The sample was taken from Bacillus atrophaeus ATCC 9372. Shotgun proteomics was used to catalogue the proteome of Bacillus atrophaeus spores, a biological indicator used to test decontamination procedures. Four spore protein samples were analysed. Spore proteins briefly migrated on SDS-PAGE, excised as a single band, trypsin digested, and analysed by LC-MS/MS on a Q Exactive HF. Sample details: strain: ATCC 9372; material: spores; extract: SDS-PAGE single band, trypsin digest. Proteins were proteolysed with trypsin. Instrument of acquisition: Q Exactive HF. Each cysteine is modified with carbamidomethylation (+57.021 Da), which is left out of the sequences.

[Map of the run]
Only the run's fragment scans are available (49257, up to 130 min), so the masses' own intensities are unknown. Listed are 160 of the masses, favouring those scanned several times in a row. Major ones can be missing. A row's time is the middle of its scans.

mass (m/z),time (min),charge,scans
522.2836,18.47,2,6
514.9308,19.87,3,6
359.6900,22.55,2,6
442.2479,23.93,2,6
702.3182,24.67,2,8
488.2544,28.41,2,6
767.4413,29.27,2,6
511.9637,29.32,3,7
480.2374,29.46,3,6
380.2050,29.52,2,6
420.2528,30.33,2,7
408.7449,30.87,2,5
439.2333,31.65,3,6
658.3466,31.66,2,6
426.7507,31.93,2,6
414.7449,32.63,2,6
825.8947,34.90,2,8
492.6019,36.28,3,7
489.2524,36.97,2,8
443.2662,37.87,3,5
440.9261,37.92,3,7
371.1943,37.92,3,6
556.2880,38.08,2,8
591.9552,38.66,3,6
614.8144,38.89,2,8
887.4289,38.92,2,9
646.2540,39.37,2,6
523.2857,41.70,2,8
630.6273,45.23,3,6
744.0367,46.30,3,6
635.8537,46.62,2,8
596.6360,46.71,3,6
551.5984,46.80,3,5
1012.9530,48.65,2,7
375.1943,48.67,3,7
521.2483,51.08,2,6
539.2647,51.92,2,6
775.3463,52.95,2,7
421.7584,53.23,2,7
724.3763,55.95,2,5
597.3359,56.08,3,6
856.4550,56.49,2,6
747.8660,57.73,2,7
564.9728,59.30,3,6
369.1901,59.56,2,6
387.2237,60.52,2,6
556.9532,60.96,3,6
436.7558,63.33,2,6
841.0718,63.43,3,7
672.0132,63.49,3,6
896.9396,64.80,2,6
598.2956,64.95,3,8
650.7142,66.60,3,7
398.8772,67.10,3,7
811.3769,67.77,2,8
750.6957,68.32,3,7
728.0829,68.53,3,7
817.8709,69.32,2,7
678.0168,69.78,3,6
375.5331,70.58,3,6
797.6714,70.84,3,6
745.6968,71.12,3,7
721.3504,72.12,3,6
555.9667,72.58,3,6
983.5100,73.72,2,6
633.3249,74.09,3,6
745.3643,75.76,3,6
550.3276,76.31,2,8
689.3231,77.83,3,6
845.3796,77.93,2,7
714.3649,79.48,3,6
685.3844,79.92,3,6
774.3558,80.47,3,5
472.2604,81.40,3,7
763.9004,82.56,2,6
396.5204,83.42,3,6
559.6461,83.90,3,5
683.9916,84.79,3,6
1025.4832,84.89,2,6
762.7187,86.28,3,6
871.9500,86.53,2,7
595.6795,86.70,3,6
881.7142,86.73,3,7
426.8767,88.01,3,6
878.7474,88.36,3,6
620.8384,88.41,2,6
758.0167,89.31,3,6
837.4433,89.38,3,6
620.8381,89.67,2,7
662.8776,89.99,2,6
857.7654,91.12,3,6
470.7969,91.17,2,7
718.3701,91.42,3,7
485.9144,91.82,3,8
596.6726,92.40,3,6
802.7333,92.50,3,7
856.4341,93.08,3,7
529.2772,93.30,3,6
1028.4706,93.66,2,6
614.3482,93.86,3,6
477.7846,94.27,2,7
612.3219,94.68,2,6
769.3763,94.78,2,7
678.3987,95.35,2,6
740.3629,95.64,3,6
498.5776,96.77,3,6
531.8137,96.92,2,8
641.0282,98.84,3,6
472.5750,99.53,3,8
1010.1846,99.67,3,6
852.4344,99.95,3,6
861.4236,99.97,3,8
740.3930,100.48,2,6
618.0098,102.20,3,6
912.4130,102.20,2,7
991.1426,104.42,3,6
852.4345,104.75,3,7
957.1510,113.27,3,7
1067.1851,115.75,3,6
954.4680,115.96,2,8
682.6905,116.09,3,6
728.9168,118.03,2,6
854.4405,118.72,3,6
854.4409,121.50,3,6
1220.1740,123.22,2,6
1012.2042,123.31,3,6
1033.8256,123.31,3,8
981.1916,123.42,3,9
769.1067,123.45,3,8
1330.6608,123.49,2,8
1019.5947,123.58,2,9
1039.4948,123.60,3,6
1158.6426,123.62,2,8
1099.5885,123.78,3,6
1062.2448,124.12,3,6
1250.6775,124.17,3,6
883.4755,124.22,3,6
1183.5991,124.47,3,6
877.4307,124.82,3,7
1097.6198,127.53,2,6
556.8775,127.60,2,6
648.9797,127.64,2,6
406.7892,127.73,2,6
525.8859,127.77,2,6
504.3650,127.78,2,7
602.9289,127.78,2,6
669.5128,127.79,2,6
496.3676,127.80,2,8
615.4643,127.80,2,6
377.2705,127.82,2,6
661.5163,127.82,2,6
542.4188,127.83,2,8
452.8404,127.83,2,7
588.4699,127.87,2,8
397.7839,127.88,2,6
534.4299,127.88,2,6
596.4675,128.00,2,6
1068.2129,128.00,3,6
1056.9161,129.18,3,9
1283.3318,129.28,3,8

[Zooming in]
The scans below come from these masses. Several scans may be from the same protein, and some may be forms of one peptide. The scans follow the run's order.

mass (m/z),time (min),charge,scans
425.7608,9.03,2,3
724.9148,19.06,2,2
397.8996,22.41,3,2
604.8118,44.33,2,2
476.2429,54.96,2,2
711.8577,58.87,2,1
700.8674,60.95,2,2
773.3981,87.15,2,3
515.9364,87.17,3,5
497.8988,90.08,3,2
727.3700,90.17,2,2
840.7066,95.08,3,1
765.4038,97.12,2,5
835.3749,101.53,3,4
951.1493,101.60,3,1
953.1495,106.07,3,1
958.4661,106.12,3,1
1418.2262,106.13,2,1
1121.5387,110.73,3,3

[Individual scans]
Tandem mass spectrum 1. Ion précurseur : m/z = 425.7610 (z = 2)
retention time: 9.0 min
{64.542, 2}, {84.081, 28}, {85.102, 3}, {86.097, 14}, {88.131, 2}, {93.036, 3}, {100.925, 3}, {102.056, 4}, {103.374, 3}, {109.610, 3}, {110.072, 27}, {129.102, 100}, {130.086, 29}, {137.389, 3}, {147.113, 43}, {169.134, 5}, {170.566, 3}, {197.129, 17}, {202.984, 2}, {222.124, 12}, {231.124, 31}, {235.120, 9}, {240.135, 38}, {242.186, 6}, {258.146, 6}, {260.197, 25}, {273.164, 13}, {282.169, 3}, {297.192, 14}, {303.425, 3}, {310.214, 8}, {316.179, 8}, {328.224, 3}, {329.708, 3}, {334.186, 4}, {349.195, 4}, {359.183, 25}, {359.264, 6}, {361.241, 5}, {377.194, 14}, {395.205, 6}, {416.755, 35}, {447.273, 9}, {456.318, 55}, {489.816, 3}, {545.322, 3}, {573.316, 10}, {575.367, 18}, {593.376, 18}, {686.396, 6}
Identified fragments:
147.113: y1 +K
260.197: y2 +I
359.264: y3 +V
456.318: y4 +P
593.376: y5 +H
297.192: y5(2+)
361.241: y6(2+) +K
258.146: b2 +EK
395.205: b3 +H
129.102: y1-18
130.086: y1-17
242.186: y2-18
240.135: b2-18
377.194: b3-18
573.316: b5-18
686.396: b6-18
102.056: a1
416.755: prec-18(2+)
169.134: int. PV-28
197.129: int. PV
235.120: int. HP
310.214: int. PVI
334.186: int. HPV
447.273: int. HPVI
84.081: K-17 immonium
86.097: L/I immonium
110.072: H immonium
Best hit: EKHPVIK
Match confidence: confident, 99%
Not ruled out: -
Protein: Oxalate decarboxylase (BATR1942_14555, A0ABN3ZFJ5)

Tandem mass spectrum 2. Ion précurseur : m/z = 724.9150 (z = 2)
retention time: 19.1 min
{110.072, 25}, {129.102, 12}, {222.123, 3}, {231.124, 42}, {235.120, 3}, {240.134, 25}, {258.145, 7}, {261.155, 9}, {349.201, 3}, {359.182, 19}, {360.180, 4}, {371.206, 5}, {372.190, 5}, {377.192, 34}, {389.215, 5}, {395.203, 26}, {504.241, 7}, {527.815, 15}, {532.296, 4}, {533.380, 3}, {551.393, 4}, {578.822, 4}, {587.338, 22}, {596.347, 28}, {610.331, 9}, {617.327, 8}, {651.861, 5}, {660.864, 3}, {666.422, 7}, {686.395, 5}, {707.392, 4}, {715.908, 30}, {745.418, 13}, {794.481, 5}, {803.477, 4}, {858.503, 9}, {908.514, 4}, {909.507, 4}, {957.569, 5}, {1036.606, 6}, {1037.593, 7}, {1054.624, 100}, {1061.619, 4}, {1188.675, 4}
Relative to scan 1, this peptide measures about 598.31 Da heavier. The peaks in common include scan 1's b2 and b3. Moved by the same mass, divided by the ion's charge: scan 1's y1 to 745.418 (y6 here), y2 to 858.503 (y7 here), y3 to 957.569 (y8 here), y4 to 1054.624 (y9 here), y5(2+) to 596.347 (y10(2+) here).
Identified fragments:
261.155: y2 +NK
389.215: y3 +Q
504.241: y4 +D
617.327: y5 +I
745.418: y6 +K
858.503: y7 +I
957.569: y8 +V
1054.624: y9 +P
527.815: y9(2+)
596.347: y10(2+) +H
258.145: b2 +EK
395.203: b3 +H
1188.675: b10
651.861: b11(2+) +N
129.102: y1-18
371.206: y3-18
372.190: y3-17
1036.606: y9-18
1037.593: y9-17
587.338: y10-18(2+)
240.134: b2-18
377.192: b3-18
686.395: b6-18
715.908: prec-18(2+)
235.120: int. HP
551.393: int. PVIKI
666.422: int. PVIKID
110.072: H immonium
Best hit: EKHPVIKIDQNK
Match confidence: confident, 99%
Not ruled out: -
Protein: Oxalate decarboxylase (BATR1942_14555, A0ABN3ZFJ5)

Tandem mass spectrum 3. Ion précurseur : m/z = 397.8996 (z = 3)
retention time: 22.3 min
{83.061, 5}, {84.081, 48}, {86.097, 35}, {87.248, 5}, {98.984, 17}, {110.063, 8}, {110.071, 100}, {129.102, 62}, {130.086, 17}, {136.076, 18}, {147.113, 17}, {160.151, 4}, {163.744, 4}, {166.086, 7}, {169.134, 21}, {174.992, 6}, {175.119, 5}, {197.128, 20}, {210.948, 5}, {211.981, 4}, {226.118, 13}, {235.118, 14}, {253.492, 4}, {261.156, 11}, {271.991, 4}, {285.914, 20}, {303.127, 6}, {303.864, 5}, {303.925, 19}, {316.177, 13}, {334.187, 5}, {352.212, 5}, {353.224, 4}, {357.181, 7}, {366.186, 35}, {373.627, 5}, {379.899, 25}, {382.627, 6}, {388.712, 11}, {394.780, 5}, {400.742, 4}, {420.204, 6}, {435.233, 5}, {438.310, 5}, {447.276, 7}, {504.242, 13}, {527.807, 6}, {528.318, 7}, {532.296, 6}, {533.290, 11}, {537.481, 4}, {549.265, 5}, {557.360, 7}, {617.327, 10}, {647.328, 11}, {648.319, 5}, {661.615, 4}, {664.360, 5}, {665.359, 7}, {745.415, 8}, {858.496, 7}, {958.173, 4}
Against scan 2, the neutral mass is about 257.14 Da lighter. Shared peaks include scan 2's y2, y4, y5, y6, y7 and y9(2+).
Identified fragments:
147.113: y1 +K
261.156: y2 +N
504.242: y4 +DQ
617.327: y5 +I
745.415: y6 +K
858.496: y7 +I
527.807: y9(2+) +PV
352.212: y9(3+)
235.118: b2 +HP
334.187: b3 +V
447.276: b4 +I
129.102: y1-18
130.086: y1-17
316.177: b3-18
557.360: b5-18
438.310: int. PVIK
84.081: K-17 immonium
86.097: L/I immonium
110.071: H immonium
Best hit: HPVIKIDQNK
Match confidence: confident, 99%
Not ruled out: -
Protein: Oxalate decarboxylase (BATR1942_14555, A0ABN3ZFJ5)

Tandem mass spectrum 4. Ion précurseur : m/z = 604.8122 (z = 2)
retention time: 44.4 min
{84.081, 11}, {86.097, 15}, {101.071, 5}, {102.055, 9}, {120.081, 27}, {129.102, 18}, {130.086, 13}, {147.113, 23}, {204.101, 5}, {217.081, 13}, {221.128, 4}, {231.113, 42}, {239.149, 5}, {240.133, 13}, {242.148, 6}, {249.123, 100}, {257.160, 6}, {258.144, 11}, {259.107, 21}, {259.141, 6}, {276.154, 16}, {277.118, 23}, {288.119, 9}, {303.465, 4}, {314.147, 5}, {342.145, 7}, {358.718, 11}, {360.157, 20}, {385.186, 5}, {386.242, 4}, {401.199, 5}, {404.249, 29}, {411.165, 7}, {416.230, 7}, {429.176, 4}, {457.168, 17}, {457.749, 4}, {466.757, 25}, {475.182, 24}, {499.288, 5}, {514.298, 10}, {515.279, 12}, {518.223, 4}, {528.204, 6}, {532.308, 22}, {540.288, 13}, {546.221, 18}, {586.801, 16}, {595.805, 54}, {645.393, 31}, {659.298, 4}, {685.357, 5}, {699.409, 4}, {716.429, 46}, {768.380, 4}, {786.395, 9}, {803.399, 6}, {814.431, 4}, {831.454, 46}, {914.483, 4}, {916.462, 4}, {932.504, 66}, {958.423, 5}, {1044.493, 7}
Identified fragments:
147.113: y1 +K
276.154: y2 +E
404.249: y3 +K
532.308: y4 +Q
645.393: y5 +L
716.429: y6 +A
358.718: y6(2+)
831.454: y7 +D
416.230: y7(2+)
932.504: y8 +T
466.757: y8(2+)
540.288: y9(2+) +F
277.118: b2 +EF
129.102: y1-18
130.086: y1-17
258.144: y2-18
386.242: y3-18
514.298: y4-18
515.279: y4-17
699.409: y6-17
814.431: y7-17
914.483: y8-18
457.749: y8-18(2+)
259.107: b2-18
360.157: b3-18
475.182: b4-18
546.221: b5-18
659.298: b6-18
1044.493: b9-18
102.055: a1
249.123: a2
595.805: prec-18(2+)
217.081: int. TD
242.148: int. LQ
257.160: int. QK
288.119: int. TDA
499.288: int. LQKE
84.081: K-17 immonium
86.097: L/I immonium
101.071: Q immonium
120.081: F immonium
Best hit: EFTDALQKEK
Match confidence: confident, 99%
Not ruled out: -
Protein: Oxalate decarboxylase (BATR1942_14555, A0ABN3ZFJ5)

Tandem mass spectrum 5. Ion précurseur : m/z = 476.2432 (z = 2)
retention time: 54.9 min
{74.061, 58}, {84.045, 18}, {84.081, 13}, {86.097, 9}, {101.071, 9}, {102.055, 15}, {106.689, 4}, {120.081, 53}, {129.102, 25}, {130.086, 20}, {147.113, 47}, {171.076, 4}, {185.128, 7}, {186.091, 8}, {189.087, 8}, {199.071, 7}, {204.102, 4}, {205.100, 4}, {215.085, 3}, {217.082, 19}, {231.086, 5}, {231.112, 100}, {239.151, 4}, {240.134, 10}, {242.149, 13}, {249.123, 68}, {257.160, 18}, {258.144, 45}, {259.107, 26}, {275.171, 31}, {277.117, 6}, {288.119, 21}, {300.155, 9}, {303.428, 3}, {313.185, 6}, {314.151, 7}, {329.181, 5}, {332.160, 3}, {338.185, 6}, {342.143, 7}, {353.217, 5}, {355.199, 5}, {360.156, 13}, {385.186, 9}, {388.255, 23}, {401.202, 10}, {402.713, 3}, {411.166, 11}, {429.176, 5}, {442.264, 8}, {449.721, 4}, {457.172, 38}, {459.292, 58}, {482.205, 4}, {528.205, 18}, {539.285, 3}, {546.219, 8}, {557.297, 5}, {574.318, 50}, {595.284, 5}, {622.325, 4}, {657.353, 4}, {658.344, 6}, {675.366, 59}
Compared with scan 4, this peptide measures about 257.14 Da lighter. Recurring here: scan 4's b2 and y1. Moved by the same mass: scan 4's y4 to 275.171 (y2 here), y5 to 388.255 (y3 here), y6 to 459.292 (y4 here), y7 to 574.318 (y5 here), y8 to 675.366 (y6 here).
Identified fragments:
147.113: y1 +K
275.171: y2 +Q
388.255: y3 +L
459.292: y4 +A
574.318: y5 +D
675.366: y6 +T
338.185: y6(2+)
277.117: b2 +EF
129.102: y1-18
130.086: y1-17
257.160: y2-18
258.144: y2-17
442.264: y4-17
557.297: y5-17
657.353: y6-18
658.344: y6-17
329.181: y6-18(2+)
402.713: y7-18(2+)
259.107: b2-18
360.156: b3-18
546.219: b5-18
102.055: a1
249.123: a2
185.128: int. AL
189.087: int. TD-28
199.071: int. TD-18
217.082: int. TD
242.149: int. LQ
288.119: int. TDA
300.155: int. DAL
313.185: int. ALQ
401.202: int. TDAL
74.061: T immonium
84.045: E-18 immonium
84.081: K-17 immonium
86.097: L/I immonium
101.071: Q immonium
120.081: F immonium
Best hit: EFTDALQK
Match confidence: confident, 99%
Not ruled out: -
Protein: Oxalate decarboxylase (BATR1942_14555, A0ABN3ZFJ5)

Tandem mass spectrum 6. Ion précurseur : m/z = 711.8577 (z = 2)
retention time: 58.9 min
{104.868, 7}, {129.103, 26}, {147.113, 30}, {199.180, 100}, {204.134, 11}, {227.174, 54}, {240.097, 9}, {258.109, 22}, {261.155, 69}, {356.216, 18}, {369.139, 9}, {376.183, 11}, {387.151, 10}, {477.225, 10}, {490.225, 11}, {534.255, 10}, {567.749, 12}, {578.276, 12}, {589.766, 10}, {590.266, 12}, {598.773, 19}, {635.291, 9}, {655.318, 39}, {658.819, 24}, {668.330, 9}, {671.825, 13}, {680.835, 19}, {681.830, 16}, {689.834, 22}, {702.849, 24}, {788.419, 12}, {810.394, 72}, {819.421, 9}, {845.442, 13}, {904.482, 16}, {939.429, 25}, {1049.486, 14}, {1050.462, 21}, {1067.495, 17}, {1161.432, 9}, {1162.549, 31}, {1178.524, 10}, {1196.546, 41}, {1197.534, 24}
Identified fragments:
147.113: y1 +K
204.134: y2 +G
261.155: y3 +G
376.183: y4 +D
477.225: y5 +T
578.276: y6 +T
788.419: y8 +PI
939.429: y9 +E(na)
1067.495: y10 +Q
534.255: y10(2+)
1196.546: y11 +E
598.773: y11(2+)
655.318: y12(2+) +L
227.174: b2 +LL
356.216: b3 +E
635.291: b5 +QE(na)
845.442: b7 +PI
1162.549: b10 +TTD
129.103: y1-18
1049.486: y10-18
1050.462: y10-17
1178.524: y11-18
589.766: y11-18(2+)
590.266: y11-17(2+)
199.180: a2
702.849: prec-18(2+)
240.097: int. EQ-18
258.109: int. EQ
490.225: int. QE(na)PI
Best hit: LLEQEPITTDGGK, carrying a sodium ion in place of a proton (+21.982 Da) at an undetermined site
Match confidence: probable, 90%
Not ruled out: -
Protein: Oxalate decarboxylase (BATR1942_14555, A0ABN3ZFJ5)

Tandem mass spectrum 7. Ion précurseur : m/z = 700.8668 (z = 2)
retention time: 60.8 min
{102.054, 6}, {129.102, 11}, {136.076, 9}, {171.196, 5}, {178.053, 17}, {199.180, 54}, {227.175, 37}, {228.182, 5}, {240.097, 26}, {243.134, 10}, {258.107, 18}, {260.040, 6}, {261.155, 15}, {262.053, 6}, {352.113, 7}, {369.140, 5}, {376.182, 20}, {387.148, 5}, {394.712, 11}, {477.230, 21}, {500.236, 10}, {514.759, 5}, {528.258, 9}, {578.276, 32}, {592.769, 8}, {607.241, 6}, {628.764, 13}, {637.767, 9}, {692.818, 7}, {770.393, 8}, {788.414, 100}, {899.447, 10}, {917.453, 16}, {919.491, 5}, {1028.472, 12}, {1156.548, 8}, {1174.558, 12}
Against scan 6, the neutral mass is about 21.98 Da lighter. The peaks in common include that scan's b2, y3, y4, y5, y6 and y8. Shifted by that mass: scan 6's y9 to 917.453, y11 to 1174.558.
Identified fragments:
261.155: y3 +GGK
376.182: y4 +D
477.230: y5 +T
578.276: y6 +T
788.414: y8 +PI
394.712: y8(2+)
917.453: y9 +E
1174.558: y11 +EQ
227.175: b2 +LL
129.102: y1-18
899.447: y9-18
1156.548: y11-18
199.180: a2
240.097: int. EQ-18
243.134: int. LE
258.107: int. EQ
369.140: int. EQE-18
387.148: int. EQE
500.236: int. LEQE
102.054: E immonium
Best hit: LLEQEPITTDGGK
Match confidence: confident, 99%
Not ruled out: -
Protein: Oxalate decarboxylase (BATR1942_14555, A0ABN3ZFJ5)

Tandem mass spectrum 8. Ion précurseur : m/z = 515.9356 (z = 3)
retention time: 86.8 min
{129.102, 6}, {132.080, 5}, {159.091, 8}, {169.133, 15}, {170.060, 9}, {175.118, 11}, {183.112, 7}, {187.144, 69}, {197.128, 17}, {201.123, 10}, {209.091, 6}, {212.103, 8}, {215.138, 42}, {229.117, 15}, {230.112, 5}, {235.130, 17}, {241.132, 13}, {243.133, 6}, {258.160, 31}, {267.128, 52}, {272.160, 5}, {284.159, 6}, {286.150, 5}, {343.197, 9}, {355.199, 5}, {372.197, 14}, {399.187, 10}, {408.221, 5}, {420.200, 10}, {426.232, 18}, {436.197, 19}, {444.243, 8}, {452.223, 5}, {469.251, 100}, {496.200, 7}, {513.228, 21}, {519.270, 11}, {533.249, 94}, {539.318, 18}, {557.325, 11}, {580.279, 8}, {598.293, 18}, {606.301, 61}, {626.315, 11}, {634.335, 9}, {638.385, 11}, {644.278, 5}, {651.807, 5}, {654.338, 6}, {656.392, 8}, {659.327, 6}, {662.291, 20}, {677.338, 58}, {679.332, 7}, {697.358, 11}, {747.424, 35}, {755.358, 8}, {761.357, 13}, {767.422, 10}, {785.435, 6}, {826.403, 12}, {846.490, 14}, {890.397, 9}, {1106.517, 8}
Identified fragments:
175.118: y1 +R
436.197: y4 +GGM(ox)
533.249: y5 +P
267.128: y5(2+)
662.291: y6 +E
761.357: y7 +V
890.397: y8 +E
215.138: b2 +TI
444.243: b5 +ASA
557.325: b6 +L
656.392: b7 +V
785.435: b8 +E
372.197: y4-64
469.251: y5-64
235.130: y5-64(2+)
598.293: y6-64
644.278: y6-18
697.358: y7-64
826.403: y8-64
197.128: b2-18
355.199: b4-18
426.232: b5-18
539.318: b6-18
638.385: b7-18
767.422: b8-18
187.144: a2
201.123: int. VE-28
212.103: int. PGG
229.117: int. VE
230.112: int. ASA
272.160: int. IAS
343.197: int. IASA
Best hit: TIASALVEVEPGGM(ox)R
Match confidence: confident, 99%
Not ruled out: -
Protein: Oxalate decarboxylase (BATR1942_14555, A0ABN3ZFJ5)

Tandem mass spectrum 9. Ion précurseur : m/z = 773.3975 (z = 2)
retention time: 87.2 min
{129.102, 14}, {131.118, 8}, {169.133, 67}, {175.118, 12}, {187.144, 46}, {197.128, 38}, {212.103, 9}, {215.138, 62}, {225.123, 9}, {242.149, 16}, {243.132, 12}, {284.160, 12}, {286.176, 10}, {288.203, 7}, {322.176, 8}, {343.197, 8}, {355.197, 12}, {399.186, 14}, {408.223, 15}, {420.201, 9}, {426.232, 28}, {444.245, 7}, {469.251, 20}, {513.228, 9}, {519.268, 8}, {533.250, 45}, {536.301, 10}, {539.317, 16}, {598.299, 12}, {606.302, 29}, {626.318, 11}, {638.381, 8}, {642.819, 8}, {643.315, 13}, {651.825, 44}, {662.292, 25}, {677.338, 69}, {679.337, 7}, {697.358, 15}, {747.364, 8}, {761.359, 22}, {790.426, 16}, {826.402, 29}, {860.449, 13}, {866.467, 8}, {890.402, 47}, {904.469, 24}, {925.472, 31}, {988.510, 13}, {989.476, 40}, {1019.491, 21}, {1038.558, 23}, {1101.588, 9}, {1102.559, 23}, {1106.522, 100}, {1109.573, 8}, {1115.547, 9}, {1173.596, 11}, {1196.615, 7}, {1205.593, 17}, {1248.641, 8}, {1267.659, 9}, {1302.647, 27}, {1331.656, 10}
Same neutral mass as scan 8, at another charge and at about the same time. The peaks in common include that scan's b2, b5, y1, y5, y6, y7 and y8.
Identified fragments:
175.118: y1 +R
533.250: y5
662.292: y6 +E
761.359: y7 +V
890.402: y8 +E
989.476: y9 +V
1102.559: y10 +L
1173.596: y11 +A
1331.656: y13 +AS
215.138: b2 +TI
286.176: b3 +A
444.245: b5 +SA
469.251: y5-64
697.358: y7-64
826.402: y8-64
925.472: y9-64
1038.558: y10-64
1267.659: y13-64
197.128: b2-18
355.197: b4-18
426.232: b5-18
539.317: b6-18
638.381: b7-18
187.144: a2
212.103: int. PGG
343.197: int. IASA
Best hit: TIASALVEVEPGGM(ox)R
Match confidence: probable, 95%
Not ruled out: -
Protein: Oxalate decarboxylase (BATR1942_14555, A0ABN3ZFJ5)
Likely also present: ELPVSDNIASVNMR/2 at m/z 772.89, with b2 243.132, y3 420.201, y4 519.268, y5 606.302, y6 677.338, y7 790.426, y8 904.469, y9 1019.491, y10 1106.522, y11 1205.593, y12 1302.647

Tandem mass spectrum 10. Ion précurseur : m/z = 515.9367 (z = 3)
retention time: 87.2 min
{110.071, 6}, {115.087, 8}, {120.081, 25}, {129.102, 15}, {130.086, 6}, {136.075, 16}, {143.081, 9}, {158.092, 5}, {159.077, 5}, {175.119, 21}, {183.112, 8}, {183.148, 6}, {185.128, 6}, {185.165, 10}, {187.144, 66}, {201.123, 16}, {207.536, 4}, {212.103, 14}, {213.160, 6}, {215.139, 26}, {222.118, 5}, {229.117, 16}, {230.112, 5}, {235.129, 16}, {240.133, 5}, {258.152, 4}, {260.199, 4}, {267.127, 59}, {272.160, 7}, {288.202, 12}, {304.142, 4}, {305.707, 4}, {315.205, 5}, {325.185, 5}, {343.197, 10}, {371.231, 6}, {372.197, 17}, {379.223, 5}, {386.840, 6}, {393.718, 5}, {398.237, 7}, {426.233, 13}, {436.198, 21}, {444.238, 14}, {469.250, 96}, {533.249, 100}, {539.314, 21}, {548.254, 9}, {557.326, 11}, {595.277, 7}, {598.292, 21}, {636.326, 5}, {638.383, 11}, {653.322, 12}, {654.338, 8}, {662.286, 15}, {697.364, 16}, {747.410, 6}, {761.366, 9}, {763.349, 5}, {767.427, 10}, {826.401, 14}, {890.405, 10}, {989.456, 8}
The same precursor as scan 8 and at about the same time. Recurring here: scan 8's b6, y1, y4, y5, y5(2+), y6, y7 and y8.
Identified fragments:
175.119: y1 +R
436.198: y4 +GGM(ox)
533.249: y5 +P
267.127: y5(2+)
662.286: y6 +E
761.366: y7 +V
890.405: y8 +E
989.456: y9 +V
215.139: b2 +TI
444.238: b5 +ASA
557.326: b6 +L
158.092: y1-17
304.142: y2-18
372.197: y4-64
469.250: y5-64
235.129: y5-64(2+)
598.292: y6-64
697.364: y7-64
826.401: y8-64
426.233: b5-18
539.314: b6-18
638.383: b7-18
767.427: b8-18
187.144: a2
159.077: int. AS
185.128: int. IA
185.165: int. LV-28
201.123: int. VE-28
212.103: int. PGG
213.160: int. LV
229.117: int. VE
230.112: int. ASA
272.160: int. IAS
343.197: int. IASA
371.231: int. SALV
Best hit: TIASALVEVEPGGM(ox)R
Match confidence: confident, 99%
Not ruled out: -
Protein: Oxalate decarboxylase (BATR1942_14555, A0ABN3ZFJ5)

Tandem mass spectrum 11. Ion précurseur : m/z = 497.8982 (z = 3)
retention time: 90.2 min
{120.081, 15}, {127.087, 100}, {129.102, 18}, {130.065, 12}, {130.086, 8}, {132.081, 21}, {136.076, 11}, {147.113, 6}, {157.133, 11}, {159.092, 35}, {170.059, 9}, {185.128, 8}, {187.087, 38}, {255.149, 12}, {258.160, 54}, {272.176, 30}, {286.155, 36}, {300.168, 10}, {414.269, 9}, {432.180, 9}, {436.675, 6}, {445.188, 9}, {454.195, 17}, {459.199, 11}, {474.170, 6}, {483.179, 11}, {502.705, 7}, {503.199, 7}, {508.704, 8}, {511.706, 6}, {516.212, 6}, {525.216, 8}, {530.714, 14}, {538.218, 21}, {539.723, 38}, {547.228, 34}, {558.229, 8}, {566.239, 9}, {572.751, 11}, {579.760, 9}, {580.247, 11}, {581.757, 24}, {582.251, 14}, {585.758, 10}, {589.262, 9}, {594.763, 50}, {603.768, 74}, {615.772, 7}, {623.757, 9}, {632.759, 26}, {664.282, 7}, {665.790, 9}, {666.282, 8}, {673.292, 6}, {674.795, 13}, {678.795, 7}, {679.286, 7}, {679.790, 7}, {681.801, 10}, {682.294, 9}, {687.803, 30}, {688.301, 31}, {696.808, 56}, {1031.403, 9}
Identified fragments:
147.113: y1 +K
511.706: y9(2+)
547.228: y10(2+) +A
603.768: y11(2+) +I
696.808: y12(2+) +W
286.155: b2 +VW
129.102: y1-18
130.086: y1-17
502.705: y9-18(2+)
503.199: y9-17(2+)
538.218: y10-18(2+)
594.763: y11-18(2+)
687.803: y12-18(2+)
688.301: y12-17(2+)
258.160: a2
157.133: int. IA-28
185.128: int. IA
272.176: int. WI-28
300.168: int. WI
120.081: F immonium
159.092: W immonium
Best hit: VWIADSSNFTVSK with a calcium ion in place of two protons (+37.947 Da); the site is not settled
Match confidence: possible, 40%
Not ruled out: -
Protein: Oxalate decarboxylase (BATR1942_14555, A0ABN3ZFJ5), if the peptide is right

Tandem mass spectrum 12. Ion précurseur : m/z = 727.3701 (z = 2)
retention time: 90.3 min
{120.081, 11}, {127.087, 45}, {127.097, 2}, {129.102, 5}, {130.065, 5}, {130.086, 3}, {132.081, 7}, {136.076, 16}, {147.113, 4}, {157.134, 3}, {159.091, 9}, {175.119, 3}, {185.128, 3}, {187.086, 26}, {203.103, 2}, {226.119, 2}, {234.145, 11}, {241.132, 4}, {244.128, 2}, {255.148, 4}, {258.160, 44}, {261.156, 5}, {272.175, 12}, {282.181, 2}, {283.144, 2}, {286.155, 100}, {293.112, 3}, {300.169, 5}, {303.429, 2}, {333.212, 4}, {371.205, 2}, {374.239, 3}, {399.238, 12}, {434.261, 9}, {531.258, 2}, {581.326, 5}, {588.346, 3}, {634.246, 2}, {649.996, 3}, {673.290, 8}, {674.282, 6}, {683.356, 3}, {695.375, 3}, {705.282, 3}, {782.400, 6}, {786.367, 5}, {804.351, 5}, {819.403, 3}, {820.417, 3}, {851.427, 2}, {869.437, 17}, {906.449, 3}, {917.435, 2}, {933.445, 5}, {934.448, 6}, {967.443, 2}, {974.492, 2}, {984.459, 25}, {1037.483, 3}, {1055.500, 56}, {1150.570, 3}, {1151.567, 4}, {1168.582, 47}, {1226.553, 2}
Identified fragments:
147.113: y1 +K
234.145: y2 +S
333.212: y3 +V
434.261: y4 +T
581.326: y5 +F
695.375: y6 +N
782.400: y7 +S
869.437: y8 +S
984.459: y9 +D
1055.500: y10 +A
1168.582: y11 +I
286.155: b2 +VW
399.238: b3 +I
129.102: y1-18
130.086: y1-17
851.427: y8-18
967.443: y9-17
1037.483: y10-18
1150.570: y11-18
1151.567: y11-17
258.160: a2
157.134: int. IA-28
185.128: int. IA
272.175: int. WI-28
300.169: int. WI
371.205: int. WIA
120.081: F immonium
159.091: W immonium
Best hit: VWIADSSNFTVSK
Match confidence: confident, 99%
Not ruled out: -
Protein: Oxalate decarboxylase (BATR1942_14555, A0ABN3ZFJ5)

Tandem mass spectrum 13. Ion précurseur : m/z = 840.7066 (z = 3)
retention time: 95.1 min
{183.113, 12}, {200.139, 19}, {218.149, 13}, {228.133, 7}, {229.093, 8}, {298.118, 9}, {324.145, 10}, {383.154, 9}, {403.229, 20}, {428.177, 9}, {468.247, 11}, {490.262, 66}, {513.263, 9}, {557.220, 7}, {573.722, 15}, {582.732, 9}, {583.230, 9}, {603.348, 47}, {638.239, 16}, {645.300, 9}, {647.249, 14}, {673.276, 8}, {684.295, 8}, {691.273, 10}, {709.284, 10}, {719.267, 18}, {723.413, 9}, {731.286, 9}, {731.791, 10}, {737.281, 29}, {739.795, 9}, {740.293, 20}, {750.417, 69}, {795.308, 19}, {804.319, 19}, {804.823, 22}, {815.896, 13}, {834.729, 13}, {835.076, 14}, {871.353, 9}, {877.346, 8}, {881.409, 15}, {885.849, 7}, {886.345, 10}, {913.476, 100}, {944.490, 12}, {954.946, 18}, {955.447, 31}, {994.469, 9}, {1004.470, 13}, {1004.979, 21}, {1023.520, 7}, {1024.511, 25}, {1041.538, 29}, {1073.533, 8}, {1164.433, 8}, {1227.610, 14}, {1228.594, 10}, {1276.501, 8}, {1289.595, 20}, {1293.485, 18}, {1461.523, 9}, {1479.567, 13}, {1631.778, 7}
Identified fragments:
218.149: y2 +AK
403.229: y4 +GQ
490.262: y5 +S
603.348: y6 +I
750.417: y7 +F
913.476: y8 +Y
1041.538: y9 +Q
1227.610: y10 +W
737.281: b5
1164.433: b9
582.732: b9(2+)
1293.485: b10 +E
647.249: b10(2+)
1479.567: b11 +W
740.293: b11(2+)
804.319: b12(2+) +Q
885.849: b13(2+) +Y
200.139: y2-18
1023.520: y9-18
1024.511: y9-17
719.267: b5-18
573.722: b9-18(2+)
638.239: b10-18(2+)
731.286: b11-18(2+)
731.791: b11-17(2+)
795.308: b12-18(2+)
877.346: b13-17(2+)
709.284: a5
324.145: int. HW
428.177: int. PNTD
557.220: int. PNTDE
583.230: b9(2+) iso1
804.823: b12(2+) iso1
886.345: b13(2+) iso1
Best hit: EM(ox)HWHPNTDEWQYFISGQAK
Match confidence: confident, 98%
Not ruled out: -
Protein: Oxalate decarboxylase (BATR1942_14555, A0ABN3ZFJ5)

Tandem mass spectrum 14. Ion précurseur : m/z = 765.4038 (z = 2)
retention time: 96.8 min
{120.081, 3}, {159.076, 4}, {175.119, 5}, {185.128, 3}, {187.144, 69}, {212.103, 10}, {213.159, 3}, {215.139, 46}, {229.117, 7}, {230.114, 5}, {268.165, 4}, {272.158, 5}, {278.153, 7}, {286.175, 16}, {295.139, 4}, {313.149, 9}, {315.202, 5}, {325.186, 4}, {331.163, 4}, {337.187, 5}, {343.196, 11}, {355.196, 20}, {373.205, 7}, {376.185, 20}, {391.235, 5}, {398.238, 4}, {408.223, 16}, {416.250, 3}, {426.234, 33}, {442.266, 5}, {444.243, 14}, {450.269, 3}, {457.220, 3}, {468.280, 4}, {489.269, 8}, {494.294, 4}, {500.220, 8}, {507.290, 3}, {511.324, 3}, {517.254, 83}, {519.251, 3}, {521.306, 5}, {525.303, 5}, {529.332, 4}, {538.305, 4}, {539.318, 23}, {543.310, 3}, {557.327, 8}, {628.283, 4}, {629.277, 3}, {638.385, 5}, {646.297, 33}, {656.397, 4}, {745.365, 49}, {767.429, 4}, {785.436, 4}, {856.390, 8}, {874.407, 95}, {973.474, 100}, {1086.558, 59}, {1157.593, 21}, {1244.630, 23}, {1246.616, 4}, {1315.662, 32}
Against scan 9, this peptide measures about 15.99 Da lighter. Shared peaks include that scan's b2, b3, b5 and y1. Moved by the same mass: scan 9's y5 to 517.254, y6 to 646.297, y7 to 745.365, y8 to 874.407, y9 to 973.474.
Identified fragments:
175.119: y1 +R
517.254: y5
646.297: y6 +E
745.365: y7 +V
874.407: y8 +E
973.474: y9 +V
1086.558: y10 +L
1157.593: y11 +A
1244.630: y12 +S
1315.662: y13 +A
215.139: b2 +TI
286.175: b3 +A
373.205: b4 +S
444.243: b5 +A
557.327: b6 +L
656.397: b7 +V
785.436: b8 +E
628.283: y6-18
856.390: y8-18
268.165: b3-18
355.196: b4-18
426.234: b5-18
539.318: b6-18
638.385: b7-18
767.429: b8-18
187.144: a2
416.250: a5
529.332: a6
159.076: int. AS
185.128: int. IA
212.103: int. PGG
213.159: int. LV
229.117: int. VE
230.114: int. ASA
272.158: int. IAS
343.196: int. IASA
Best hit: TIASALVEVEPGGMR
Match confidence: confident, 99%
Not ruled out: -
Protein: Oxalate decarboxylase (BATR1942_14555, A0ABN3ZFJ5)

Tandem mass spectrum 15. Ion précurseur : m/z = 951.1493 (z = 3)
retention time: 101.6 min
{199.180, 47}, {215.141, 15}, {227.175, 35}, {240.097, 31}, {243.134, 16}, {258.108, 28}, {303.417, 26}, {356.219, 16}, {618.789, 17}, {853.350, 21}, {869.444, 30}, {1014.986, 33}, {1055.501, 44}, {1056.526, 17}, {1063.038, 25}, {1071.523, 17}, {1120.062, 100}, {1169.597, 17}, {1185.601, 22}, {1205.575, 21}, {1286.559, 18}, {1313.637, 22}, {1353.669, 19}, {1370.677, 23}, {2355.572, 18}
Identified fragments:
869.444: y8
1055.501: y10 +AD
1370.677: y12 +W(ox)I
1014.986: y19(2+)
1071.523: y20(2+) +I
1120.062: y21(2+) +P
227.175: b2 +LL
356.219: b3 +E
1063.038: y20-17(2+)
199.180: a2
240.097: int. EQ-18
243.134: int. LE
258.108: int. EQ
Best hit: LLEQEPITTDGGKVW(ox)IADSSNFTVSK
Match confidence: possible, 40%
Not ruled out: -
Protein: Oxalate decarboxylase (BATR1942_14555, A0ABN3ZFJ5), if the peptide is right

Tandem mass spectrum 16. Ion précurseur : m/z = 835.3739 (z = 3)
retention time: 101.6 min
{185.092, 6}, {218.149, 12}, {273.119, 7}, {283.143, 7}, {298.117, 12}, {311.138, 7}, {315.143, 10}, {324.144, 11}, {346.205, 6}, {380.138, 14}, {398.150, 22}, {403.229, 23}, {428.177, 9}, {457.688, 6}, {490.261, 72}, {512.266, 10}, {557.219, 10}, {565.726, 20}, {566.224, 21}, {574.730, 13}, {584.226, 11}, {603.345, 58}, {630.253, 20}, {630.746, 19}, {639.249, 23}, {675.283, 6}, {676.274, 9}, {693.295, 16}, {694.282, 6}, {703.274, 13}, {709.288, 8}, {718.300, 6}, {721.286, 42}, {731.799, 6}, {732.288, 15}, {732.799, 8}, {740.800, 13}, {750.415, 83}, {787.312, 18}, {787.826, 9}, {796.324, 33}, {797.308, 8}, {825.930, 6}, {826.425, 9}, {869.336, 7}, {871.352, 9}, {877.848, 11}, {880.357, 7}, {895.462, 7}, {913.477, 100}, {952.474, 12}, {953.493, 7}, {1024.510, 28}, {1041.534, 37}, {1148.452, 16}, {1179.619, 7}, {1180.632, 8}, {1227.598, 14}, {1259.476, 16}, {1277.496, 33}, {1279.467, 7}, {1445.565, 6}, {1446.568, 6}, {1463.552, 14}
Relative to scan 13, the neutral mass is about 16.00 Da lighter. The peaks in common include scan 13's y2, y4, y5, y6, y7, y8, y9 and y10. Moved by the same mass, divided by the ion's charge: scan 13's b5 to 721.286, b9 to 1148.452, b9(2+) to 574.730, b10 to 1277.496, b10(2+) to 639.249.
Identified fragments:
218.149: y2 +AK
346.205: y3 +Q
403.229: y4 +G
490.261: y5 +S
603.345: y6 +I
750.415: y7 +F
913.477: y8 +Y
1041.534: y9 +Q
1227.598: y10 +W
398.150: b3 +EMH
584.226: b4 +W
721.286: b5 +H
1148.452: b9
574.730: b9(2+)
1277.496: b10 +E
639.249: b10(2+)
1463.552: b11 +W
732.288: b11(2+)
796.324: b12(2+) +Q
877.848: b13(2+) +Y
895.462: y8-18
1024.510: y9-17
512.266: y9-18(2+)
380.138: b3-18
566.224: b4-18
703.274: b5-18
457.688: b7-18(2+)
565.726: b9-18(2+)
1259.476: b10-18
630.253: b10-18(2+)
630.746: b10-17(2+)
1445.565: b11-18
1446.568: b11-17
787.312: b12-18(2+)
869.336: b13-17(2+)
693.295: a5
273.119: int. SGQ
283.143: int. YF-28
311.138: int. YF
315.143: int. WQ
324.144: int. HW
428.177: int. PNTD
557.219: int. PNTDE
Best hit: EMHWHPNTDEWQYFISGQAK
Match confidence: confident, 99%
Not ruled out: -
Protein: Oxalate decarboxylase (BATR1942_14555, A0ABN3ZFJ5)

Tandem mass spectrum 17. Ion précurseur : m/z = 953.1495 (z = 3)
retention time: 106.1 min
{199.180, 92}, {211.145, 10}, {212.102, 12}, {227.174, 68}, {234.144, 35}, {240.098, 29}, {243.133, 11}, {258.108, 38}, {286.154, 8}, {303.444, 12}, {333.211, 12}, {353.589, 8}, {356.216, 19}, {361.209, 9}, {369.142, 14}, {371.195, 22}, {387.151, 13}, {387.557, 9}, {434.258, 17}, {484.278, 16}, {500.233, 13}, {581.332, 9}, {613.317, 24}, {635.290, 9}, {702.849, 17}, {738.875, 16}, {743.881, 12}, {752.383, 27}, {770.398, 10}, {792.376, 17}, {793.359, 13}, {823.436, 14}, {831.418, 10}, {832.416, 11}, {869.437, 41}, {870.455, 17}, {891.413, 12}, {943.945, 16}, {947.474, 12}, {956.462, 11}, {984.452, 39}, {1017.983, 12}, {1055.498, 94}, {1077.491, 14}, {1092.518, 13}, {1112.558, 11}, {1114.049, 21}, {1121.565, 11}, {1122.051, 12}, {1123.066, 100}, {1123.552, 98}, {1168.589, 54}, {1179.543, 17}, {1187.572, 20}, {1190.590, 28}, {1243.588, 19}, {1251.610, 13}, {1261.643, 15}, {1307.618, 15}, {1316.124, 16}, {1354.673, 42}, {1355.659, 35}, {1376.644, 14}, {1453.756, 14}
Compared with scan 6, this peptide measures about 1434.73 Da heavier. The peaks in common include scan 6's b2 and b3. Moved by the same mass, divided by the ion's charge: that scan's y10(2+) to 1251.610 (y23(2+) here), y11(2+) to 1316.124 (y24(2+) here).
Identified fragments:
234.144: y2 +SK
333.211: y3 +V
434.258: y4 +T
581.332: y5 +F
869.437: y8 +SSN
984.452: y9 +D
1055.498: y10 +A
1168.589: y11 +I
1354.673: y12 +W
1453.756: y13 +V
1017.983: y19(2+)
1123.066: y21(2+) +PI
1187.572: y22(2+) +E
1251.610: y23(2+) +Q
1316.124: y24(2+) +E
227.174: b2 +LL
356.216: b3 +E
484.278: b4 +Q
613.317: b5 +E
702.849: b13(2+)
752.383: b14(2+) +V
1114.049: y21-18(2+)
1307.618: y24-17(2+)
743.881: b14-17(2+)
199.180: a2
947.474: prec-17(3+)
211.145: int. PI
240.098: int. EQ-18
243.133: int. LE
258.108: int. EQ
286.154: int. VW
369.142: int. EQE-18
387.151: int. EQE
500.233: int. LEQE
Best hit: LLEQEPITTDGGKVWIADSSNFTVSK with a sodium ion in place of a proton (+21.982 Da); the site is not settled
Match confidence: probable, 90%
Not ruled out: -
Protein: Oxalate decarboxylase (BATR1942_14555, A0ABN3ZFJ5)

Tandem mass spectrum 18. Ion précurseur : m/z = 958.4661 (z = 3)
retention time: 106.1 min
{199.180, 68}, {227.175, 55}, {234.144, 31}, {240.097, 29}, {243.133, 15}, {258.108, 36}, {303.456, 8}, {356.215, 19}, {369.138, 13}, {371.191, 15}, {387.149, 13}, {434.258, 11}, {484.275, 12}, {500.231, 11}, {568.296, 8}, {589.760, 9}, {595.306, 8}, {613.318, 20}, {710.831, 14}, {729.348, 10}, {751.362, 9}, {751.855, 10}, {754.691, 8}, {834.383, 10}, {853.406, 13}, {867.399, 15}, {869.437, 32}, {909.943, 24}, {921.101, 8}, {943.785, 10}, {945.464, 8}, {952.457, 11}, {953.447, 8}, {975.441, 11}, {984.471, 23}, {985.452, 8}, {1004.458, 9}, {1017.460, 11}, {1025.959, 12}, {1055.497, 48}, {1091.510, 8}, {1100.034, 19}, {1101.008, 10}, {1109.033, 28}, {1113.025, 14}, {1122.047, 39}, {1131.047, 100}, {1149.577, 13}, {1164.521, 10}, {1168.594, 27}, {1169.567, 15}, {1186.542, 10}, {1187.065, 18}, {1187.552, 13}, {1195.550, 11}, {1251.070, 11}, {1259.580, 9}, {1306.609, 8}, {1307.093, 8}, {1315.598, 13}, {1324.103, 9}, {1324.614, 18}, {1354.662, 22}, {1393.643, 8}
Against scan 17, this peptide measures about 15.95 Da heavier. The peaks in common include scan 17's b5, y2, y4, y8, y9, y10, y11 and y12. Shifted by that mass, divided by the ion's charge: scan 17's b13(2+) to 710.831, y19(2+) to 1025.959, y21(2+) to 1131.047, y22(2+) to 1195.550, y23(2+) to 1259.580.
Identified fragments:
234.144: y2 +SK
434.258: y4 +TV
869.437: y8
984.471: y9 +D
1055.497: y10 +A
1168.594: y11 +I
1354.662: y12 +W
975.441: y18(2+)
1025.959: y19(2+) +T
1131.047: y21(2+) +PI
1195.550: y22(2+) +E
1259.580: y23(2+) +Q
1324.103: y24(2+) +E
227.175: b2 +LL
356.215: b3 +E
484.275: b4 +Q
613.318: b5 +E
710.831: b13(2+)
853.406: b15(2+) +VW
909.943: b16(2+) +I
945.464: b17(2+) +A
1017.460: y19-17(2+)
1122.047: y21-18(2+)
1186.542: y22-18(2+)
1187.065: y22-17(2+)
1251.070: y23-17(2+)
1315.598: y24-17(2+)
595.306: b5-18
751.362: b14-18(2+)
751.855: b14-17(2+)
199.180: a2
952.457: prec-18(3+)
240.097: int. EQ-18
243.133: int. LE
258.108: int. EQ
369.138: int. EQE-18
371.191: int. LEQ
387.149: int. EQE
500.231: int. LEQE
1324.614: y24(2+) iso1
Best hit: LLEQEPITTDGGKVWIADSSNFTVSK plus a calcium ion in place of two protons (+37.947 Da), site not determined
Match confidence: probable, 90%
Not ruled out: -
Protein: Oxalate decarboxylase (BATR1942_14555, A0ABN3ZFJ5)

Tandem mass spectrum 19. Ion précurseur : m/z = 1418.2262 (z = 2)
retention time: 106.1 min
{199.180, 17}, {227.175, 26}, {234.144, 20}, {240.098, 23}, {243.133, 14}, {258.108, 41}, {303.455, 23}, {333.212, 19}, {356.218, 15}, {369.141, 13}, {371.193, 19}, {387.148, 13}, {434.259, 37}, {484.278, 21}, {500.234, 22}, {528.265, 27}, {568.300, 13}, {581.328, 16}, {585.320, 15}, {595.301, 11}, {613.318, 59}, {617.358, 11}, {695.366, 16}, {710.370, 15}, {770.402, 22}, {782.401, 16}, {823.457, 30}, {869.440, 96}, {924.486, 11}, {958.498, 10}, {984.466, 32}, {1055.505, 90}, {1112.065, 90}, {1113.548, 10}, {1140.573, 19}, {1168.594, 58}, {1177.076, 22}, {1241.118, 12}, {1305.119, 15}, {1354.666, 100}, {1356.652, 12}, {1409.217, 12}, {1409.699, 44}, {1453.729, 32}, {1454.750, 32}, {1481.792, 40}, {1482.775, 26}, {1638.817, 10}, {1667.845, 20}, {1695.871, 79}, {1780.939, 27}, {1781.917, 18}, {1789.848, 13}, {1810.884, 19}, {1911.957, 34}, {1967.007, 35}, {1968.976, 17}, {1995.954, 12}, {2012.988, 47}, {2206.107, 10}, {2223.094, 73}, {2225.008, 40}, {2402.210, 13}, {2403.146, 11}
Against scan 17, this peptide measures about 21.99 Da lighter. Recurring here: that scan's y4, y5, y8, y9, y10, y11, y12 and y13. Shifted by that mass, divided by the ion's charge: that scan's y21(2+) to 1112.065, y24(2+) to 1305.119.
Identified fragments:
234.144: y2 +SK
333.212: y3 +V
434.259: y4 +T
581.328: y5 +F
695.366: y6 +N
782.401: y7 +S
869.440: y8 +S
984.466: y9 +D
1055.505: y10 +A
1168.594: y11 +I
1354.666: y12 +W
1453.729: y13 +V
1638.817: y15 +GK
1695.871: y16 +G
1810.884: y17 +D
1911.957: y18 +T
2012.988: y19 +T
2223.094: y21 +PI
1112.065: y21(2+)
1305.119: y24(2+) +EQE
227.175: b2 +LL
356.218: b3 +E
484.278: b4 +Q
613.318: b5 +E
710.370: b6 +P
823.457: b7 +I
924.486: b8 +T
1140.573: b10 +TD
1481.792: b14
1667.845: b15 +W
1780.939: b16 +I
1967.007: b18 +AD
2402.210: b22
1995.954: y19-17
2206.107: y21-17
595.301: b5-18
199.180: a2
585.320: a5
1409.217: prec-18(2+)
1409.699: prec-17(2+)
240.098: int. EQ-18
243.133: int. LE
258.108: int. EQ
369.141: int. EQE-18
371.193: int. LEQ
387.148: int. EQE
500.234: int. LEQE
528.265: int. PITTD
Best hit: LLEQEPITTDGGKVWIADSSNFTVSK
Match confidence: confident, 99%
Not ruled out: -
Protein: Oxalate decarboxylase (BATR1942_14555, A0ABN3ZFJ5)

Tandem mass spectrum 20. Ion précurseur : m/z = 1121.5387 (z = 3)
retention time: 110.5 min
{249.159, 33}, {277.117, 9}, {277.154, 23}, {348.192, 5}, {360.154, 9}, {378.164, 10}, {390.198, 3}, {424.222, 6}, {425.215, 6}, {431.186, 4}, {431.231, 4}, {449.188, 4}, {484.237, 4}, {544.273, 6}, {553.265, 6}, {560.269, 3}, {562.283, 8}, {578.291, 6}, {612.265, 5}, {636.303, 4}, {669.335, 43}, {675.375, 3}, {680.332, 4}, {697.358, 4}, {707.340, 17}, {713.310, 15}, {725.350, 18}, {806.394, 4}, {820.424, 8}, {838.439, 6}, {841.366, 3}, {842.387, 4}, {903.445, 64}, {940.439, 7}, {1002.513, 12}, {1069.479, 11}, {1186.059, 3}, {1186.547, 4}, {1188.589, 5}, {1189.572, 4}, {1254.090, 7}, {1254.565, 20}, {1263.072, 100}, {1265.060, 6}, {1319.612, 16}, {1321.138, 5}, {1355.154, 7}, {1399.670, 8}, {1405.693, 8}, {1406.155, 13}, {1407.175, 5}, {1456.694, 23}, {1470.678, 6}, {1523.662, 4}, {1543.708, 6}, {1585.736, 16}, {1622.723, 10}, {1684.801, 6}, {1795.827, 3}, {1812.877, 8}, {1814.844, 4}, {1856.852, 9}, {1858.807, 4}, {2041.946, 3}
Identified fragments:
425.215: y3 +SYR
669.335: y5 +PF
806.394: y6 +H
903.445: y7 +P
1002.513: y8 +V
1188.589: y10 +GE
1399.670: y12 +PN
1456.694: y13 +G
1585.736: y14 +E
1684.801: y15 +V
1812.877: y16 +Q
2041.946: y18 +ND
1186.059: y21(2+) +SLE
1263.072: y23(2+) +PG
1319.612: y24(2+) +L
1355.154: y25(2+) +A
1405.693: y26(2+) +T
1543.708: y28(2+) +FE
277.154: b2 +YI
424.222: b3 +F
553.265: b4 +E
725.350: b6 +TA
838.439: b7 +L
1795.827: y16-17
1254.090: y23-18(2+)
1254.565: y23-17(2+)
636.303: b5-18
707.340: b6-18
820.424: b7-18
249.159: a2
697.358: a6
277.117: int. FE
360.154: int. FET-18
378.164: int. FET
484.237: int. PGSLE
Best hit: YIFETALPGSLENDQVEGPNGEVPHPFSYR
Match confidence: confident, 99%
Not ruled out: -
Protein: Oxalate decarboxylase (BATR1942_14555, A0ABN3ZFJ5)

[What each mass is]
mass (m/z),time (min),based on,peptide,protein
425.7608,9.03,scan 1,EKHPVIK,Oxalate decarboxylase (A0ABN3ZFJ5)
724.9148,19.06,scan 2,EKHPVIKIDQNK,Oxalate decarboxylase (A0ABN3ZFJ5)
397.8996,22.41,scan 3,HPVIKIDQNK,Oxalate decarboxylase (A0ABN3ZFJ5)
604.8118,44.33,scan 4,EFTDALQKEK,Oxalate decarboxylase (A0ABN3ZFJ5)
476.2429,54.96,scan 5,EFTDALQK,Oxalate decarboxylase (A0ABN3ZFJ5)
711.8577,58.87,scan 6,LLEQEPITTDGGK + a sodium ion in place of a proton (+21.982 Da) (site open),Oxalate decarboxylase (A0ABN3ZFJ5)
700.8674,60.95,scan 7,LLEQEPITTDGGK,Oxalate decarboxylase (A0ABN3ZFJ5)
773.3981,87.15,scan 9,TIASALVEVEPGGM(ox)R,Oxalate decarboxylase (A0ABN3ZFJ5)
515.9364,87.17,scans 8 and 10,TIASALVEVEPGGM(ox)R,Oxalate decarboxylase (A0ABN3ZFJ5)
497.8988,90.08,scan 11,VWIADSSNFTVSK with a calcium ion in place of two protons (+37.947 Da); the site is not settled (only a guess),"Oxalate decarboxylase (A0ABN3ZFJ5), if the peptide is right"
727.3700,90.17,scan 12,VWIADSSNFTVSK,Oxalate decarboxylase (A0ABN3ZFJ5)
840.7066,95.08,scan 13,EM(ox)HWHPNTDEWQYFISGQAK,Oxalate decarboxylase (A0ABN3ZFJ5)
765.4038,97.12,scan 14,TIASALVEVEPGGMR,Oxalate decarboxylase (A0ABN3ZFJ5)
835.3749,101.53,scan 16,EMHWHPNTDEWQYFISGQAK,Oxalate decarboxylase (A0ABN3ZFJ5)
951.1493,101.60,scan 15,LLEQEPITTDGGKVW(ox)IADSSNFTVSK (only a guess),"Oxalate decarboxylase (A0ABN3ZFJ5), if the peptide is right"
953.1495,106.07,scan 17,LLEQEPITTDGGKVWIADSSNFTVSK with a sodium ion in place of a proton (+21.982 Da) (unlocalised),Oxalate decarboxylase (A0ABN3ZFJ5)
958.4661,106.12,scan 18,"LLEQEPITTDGGKVWIADSSNFTVSK plus a calcium ion in place of two protons (+37.947 Da), site not determined",Oxalate decarboxylase (A0ABN3ZFJ5)
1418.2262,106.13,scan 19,LLEQEPITTDGGKVWIADSSNFTVSK,Oxalate decarboxylase (A0ABN3ZFJ5)
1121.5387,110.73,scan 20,YIFETALPGSLENDQVEGPNGEVPHPFSYR,Oxalate decarboxylase (A0ABN3ZFJ5)

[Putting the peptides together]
- Scans 1, 2, 3, 4, 5, 6, 7, 8, 9, 10, 12, 13, 14, 16, 17, 18, 19 and 20: 11 peptides of Oxalate decarboxylase (BATR1942_14555, A0ABN3ZFJ5). These scans cover residues 200-290 and 366-385 of its 385 residues. Scans 11 and 15 may belong here too.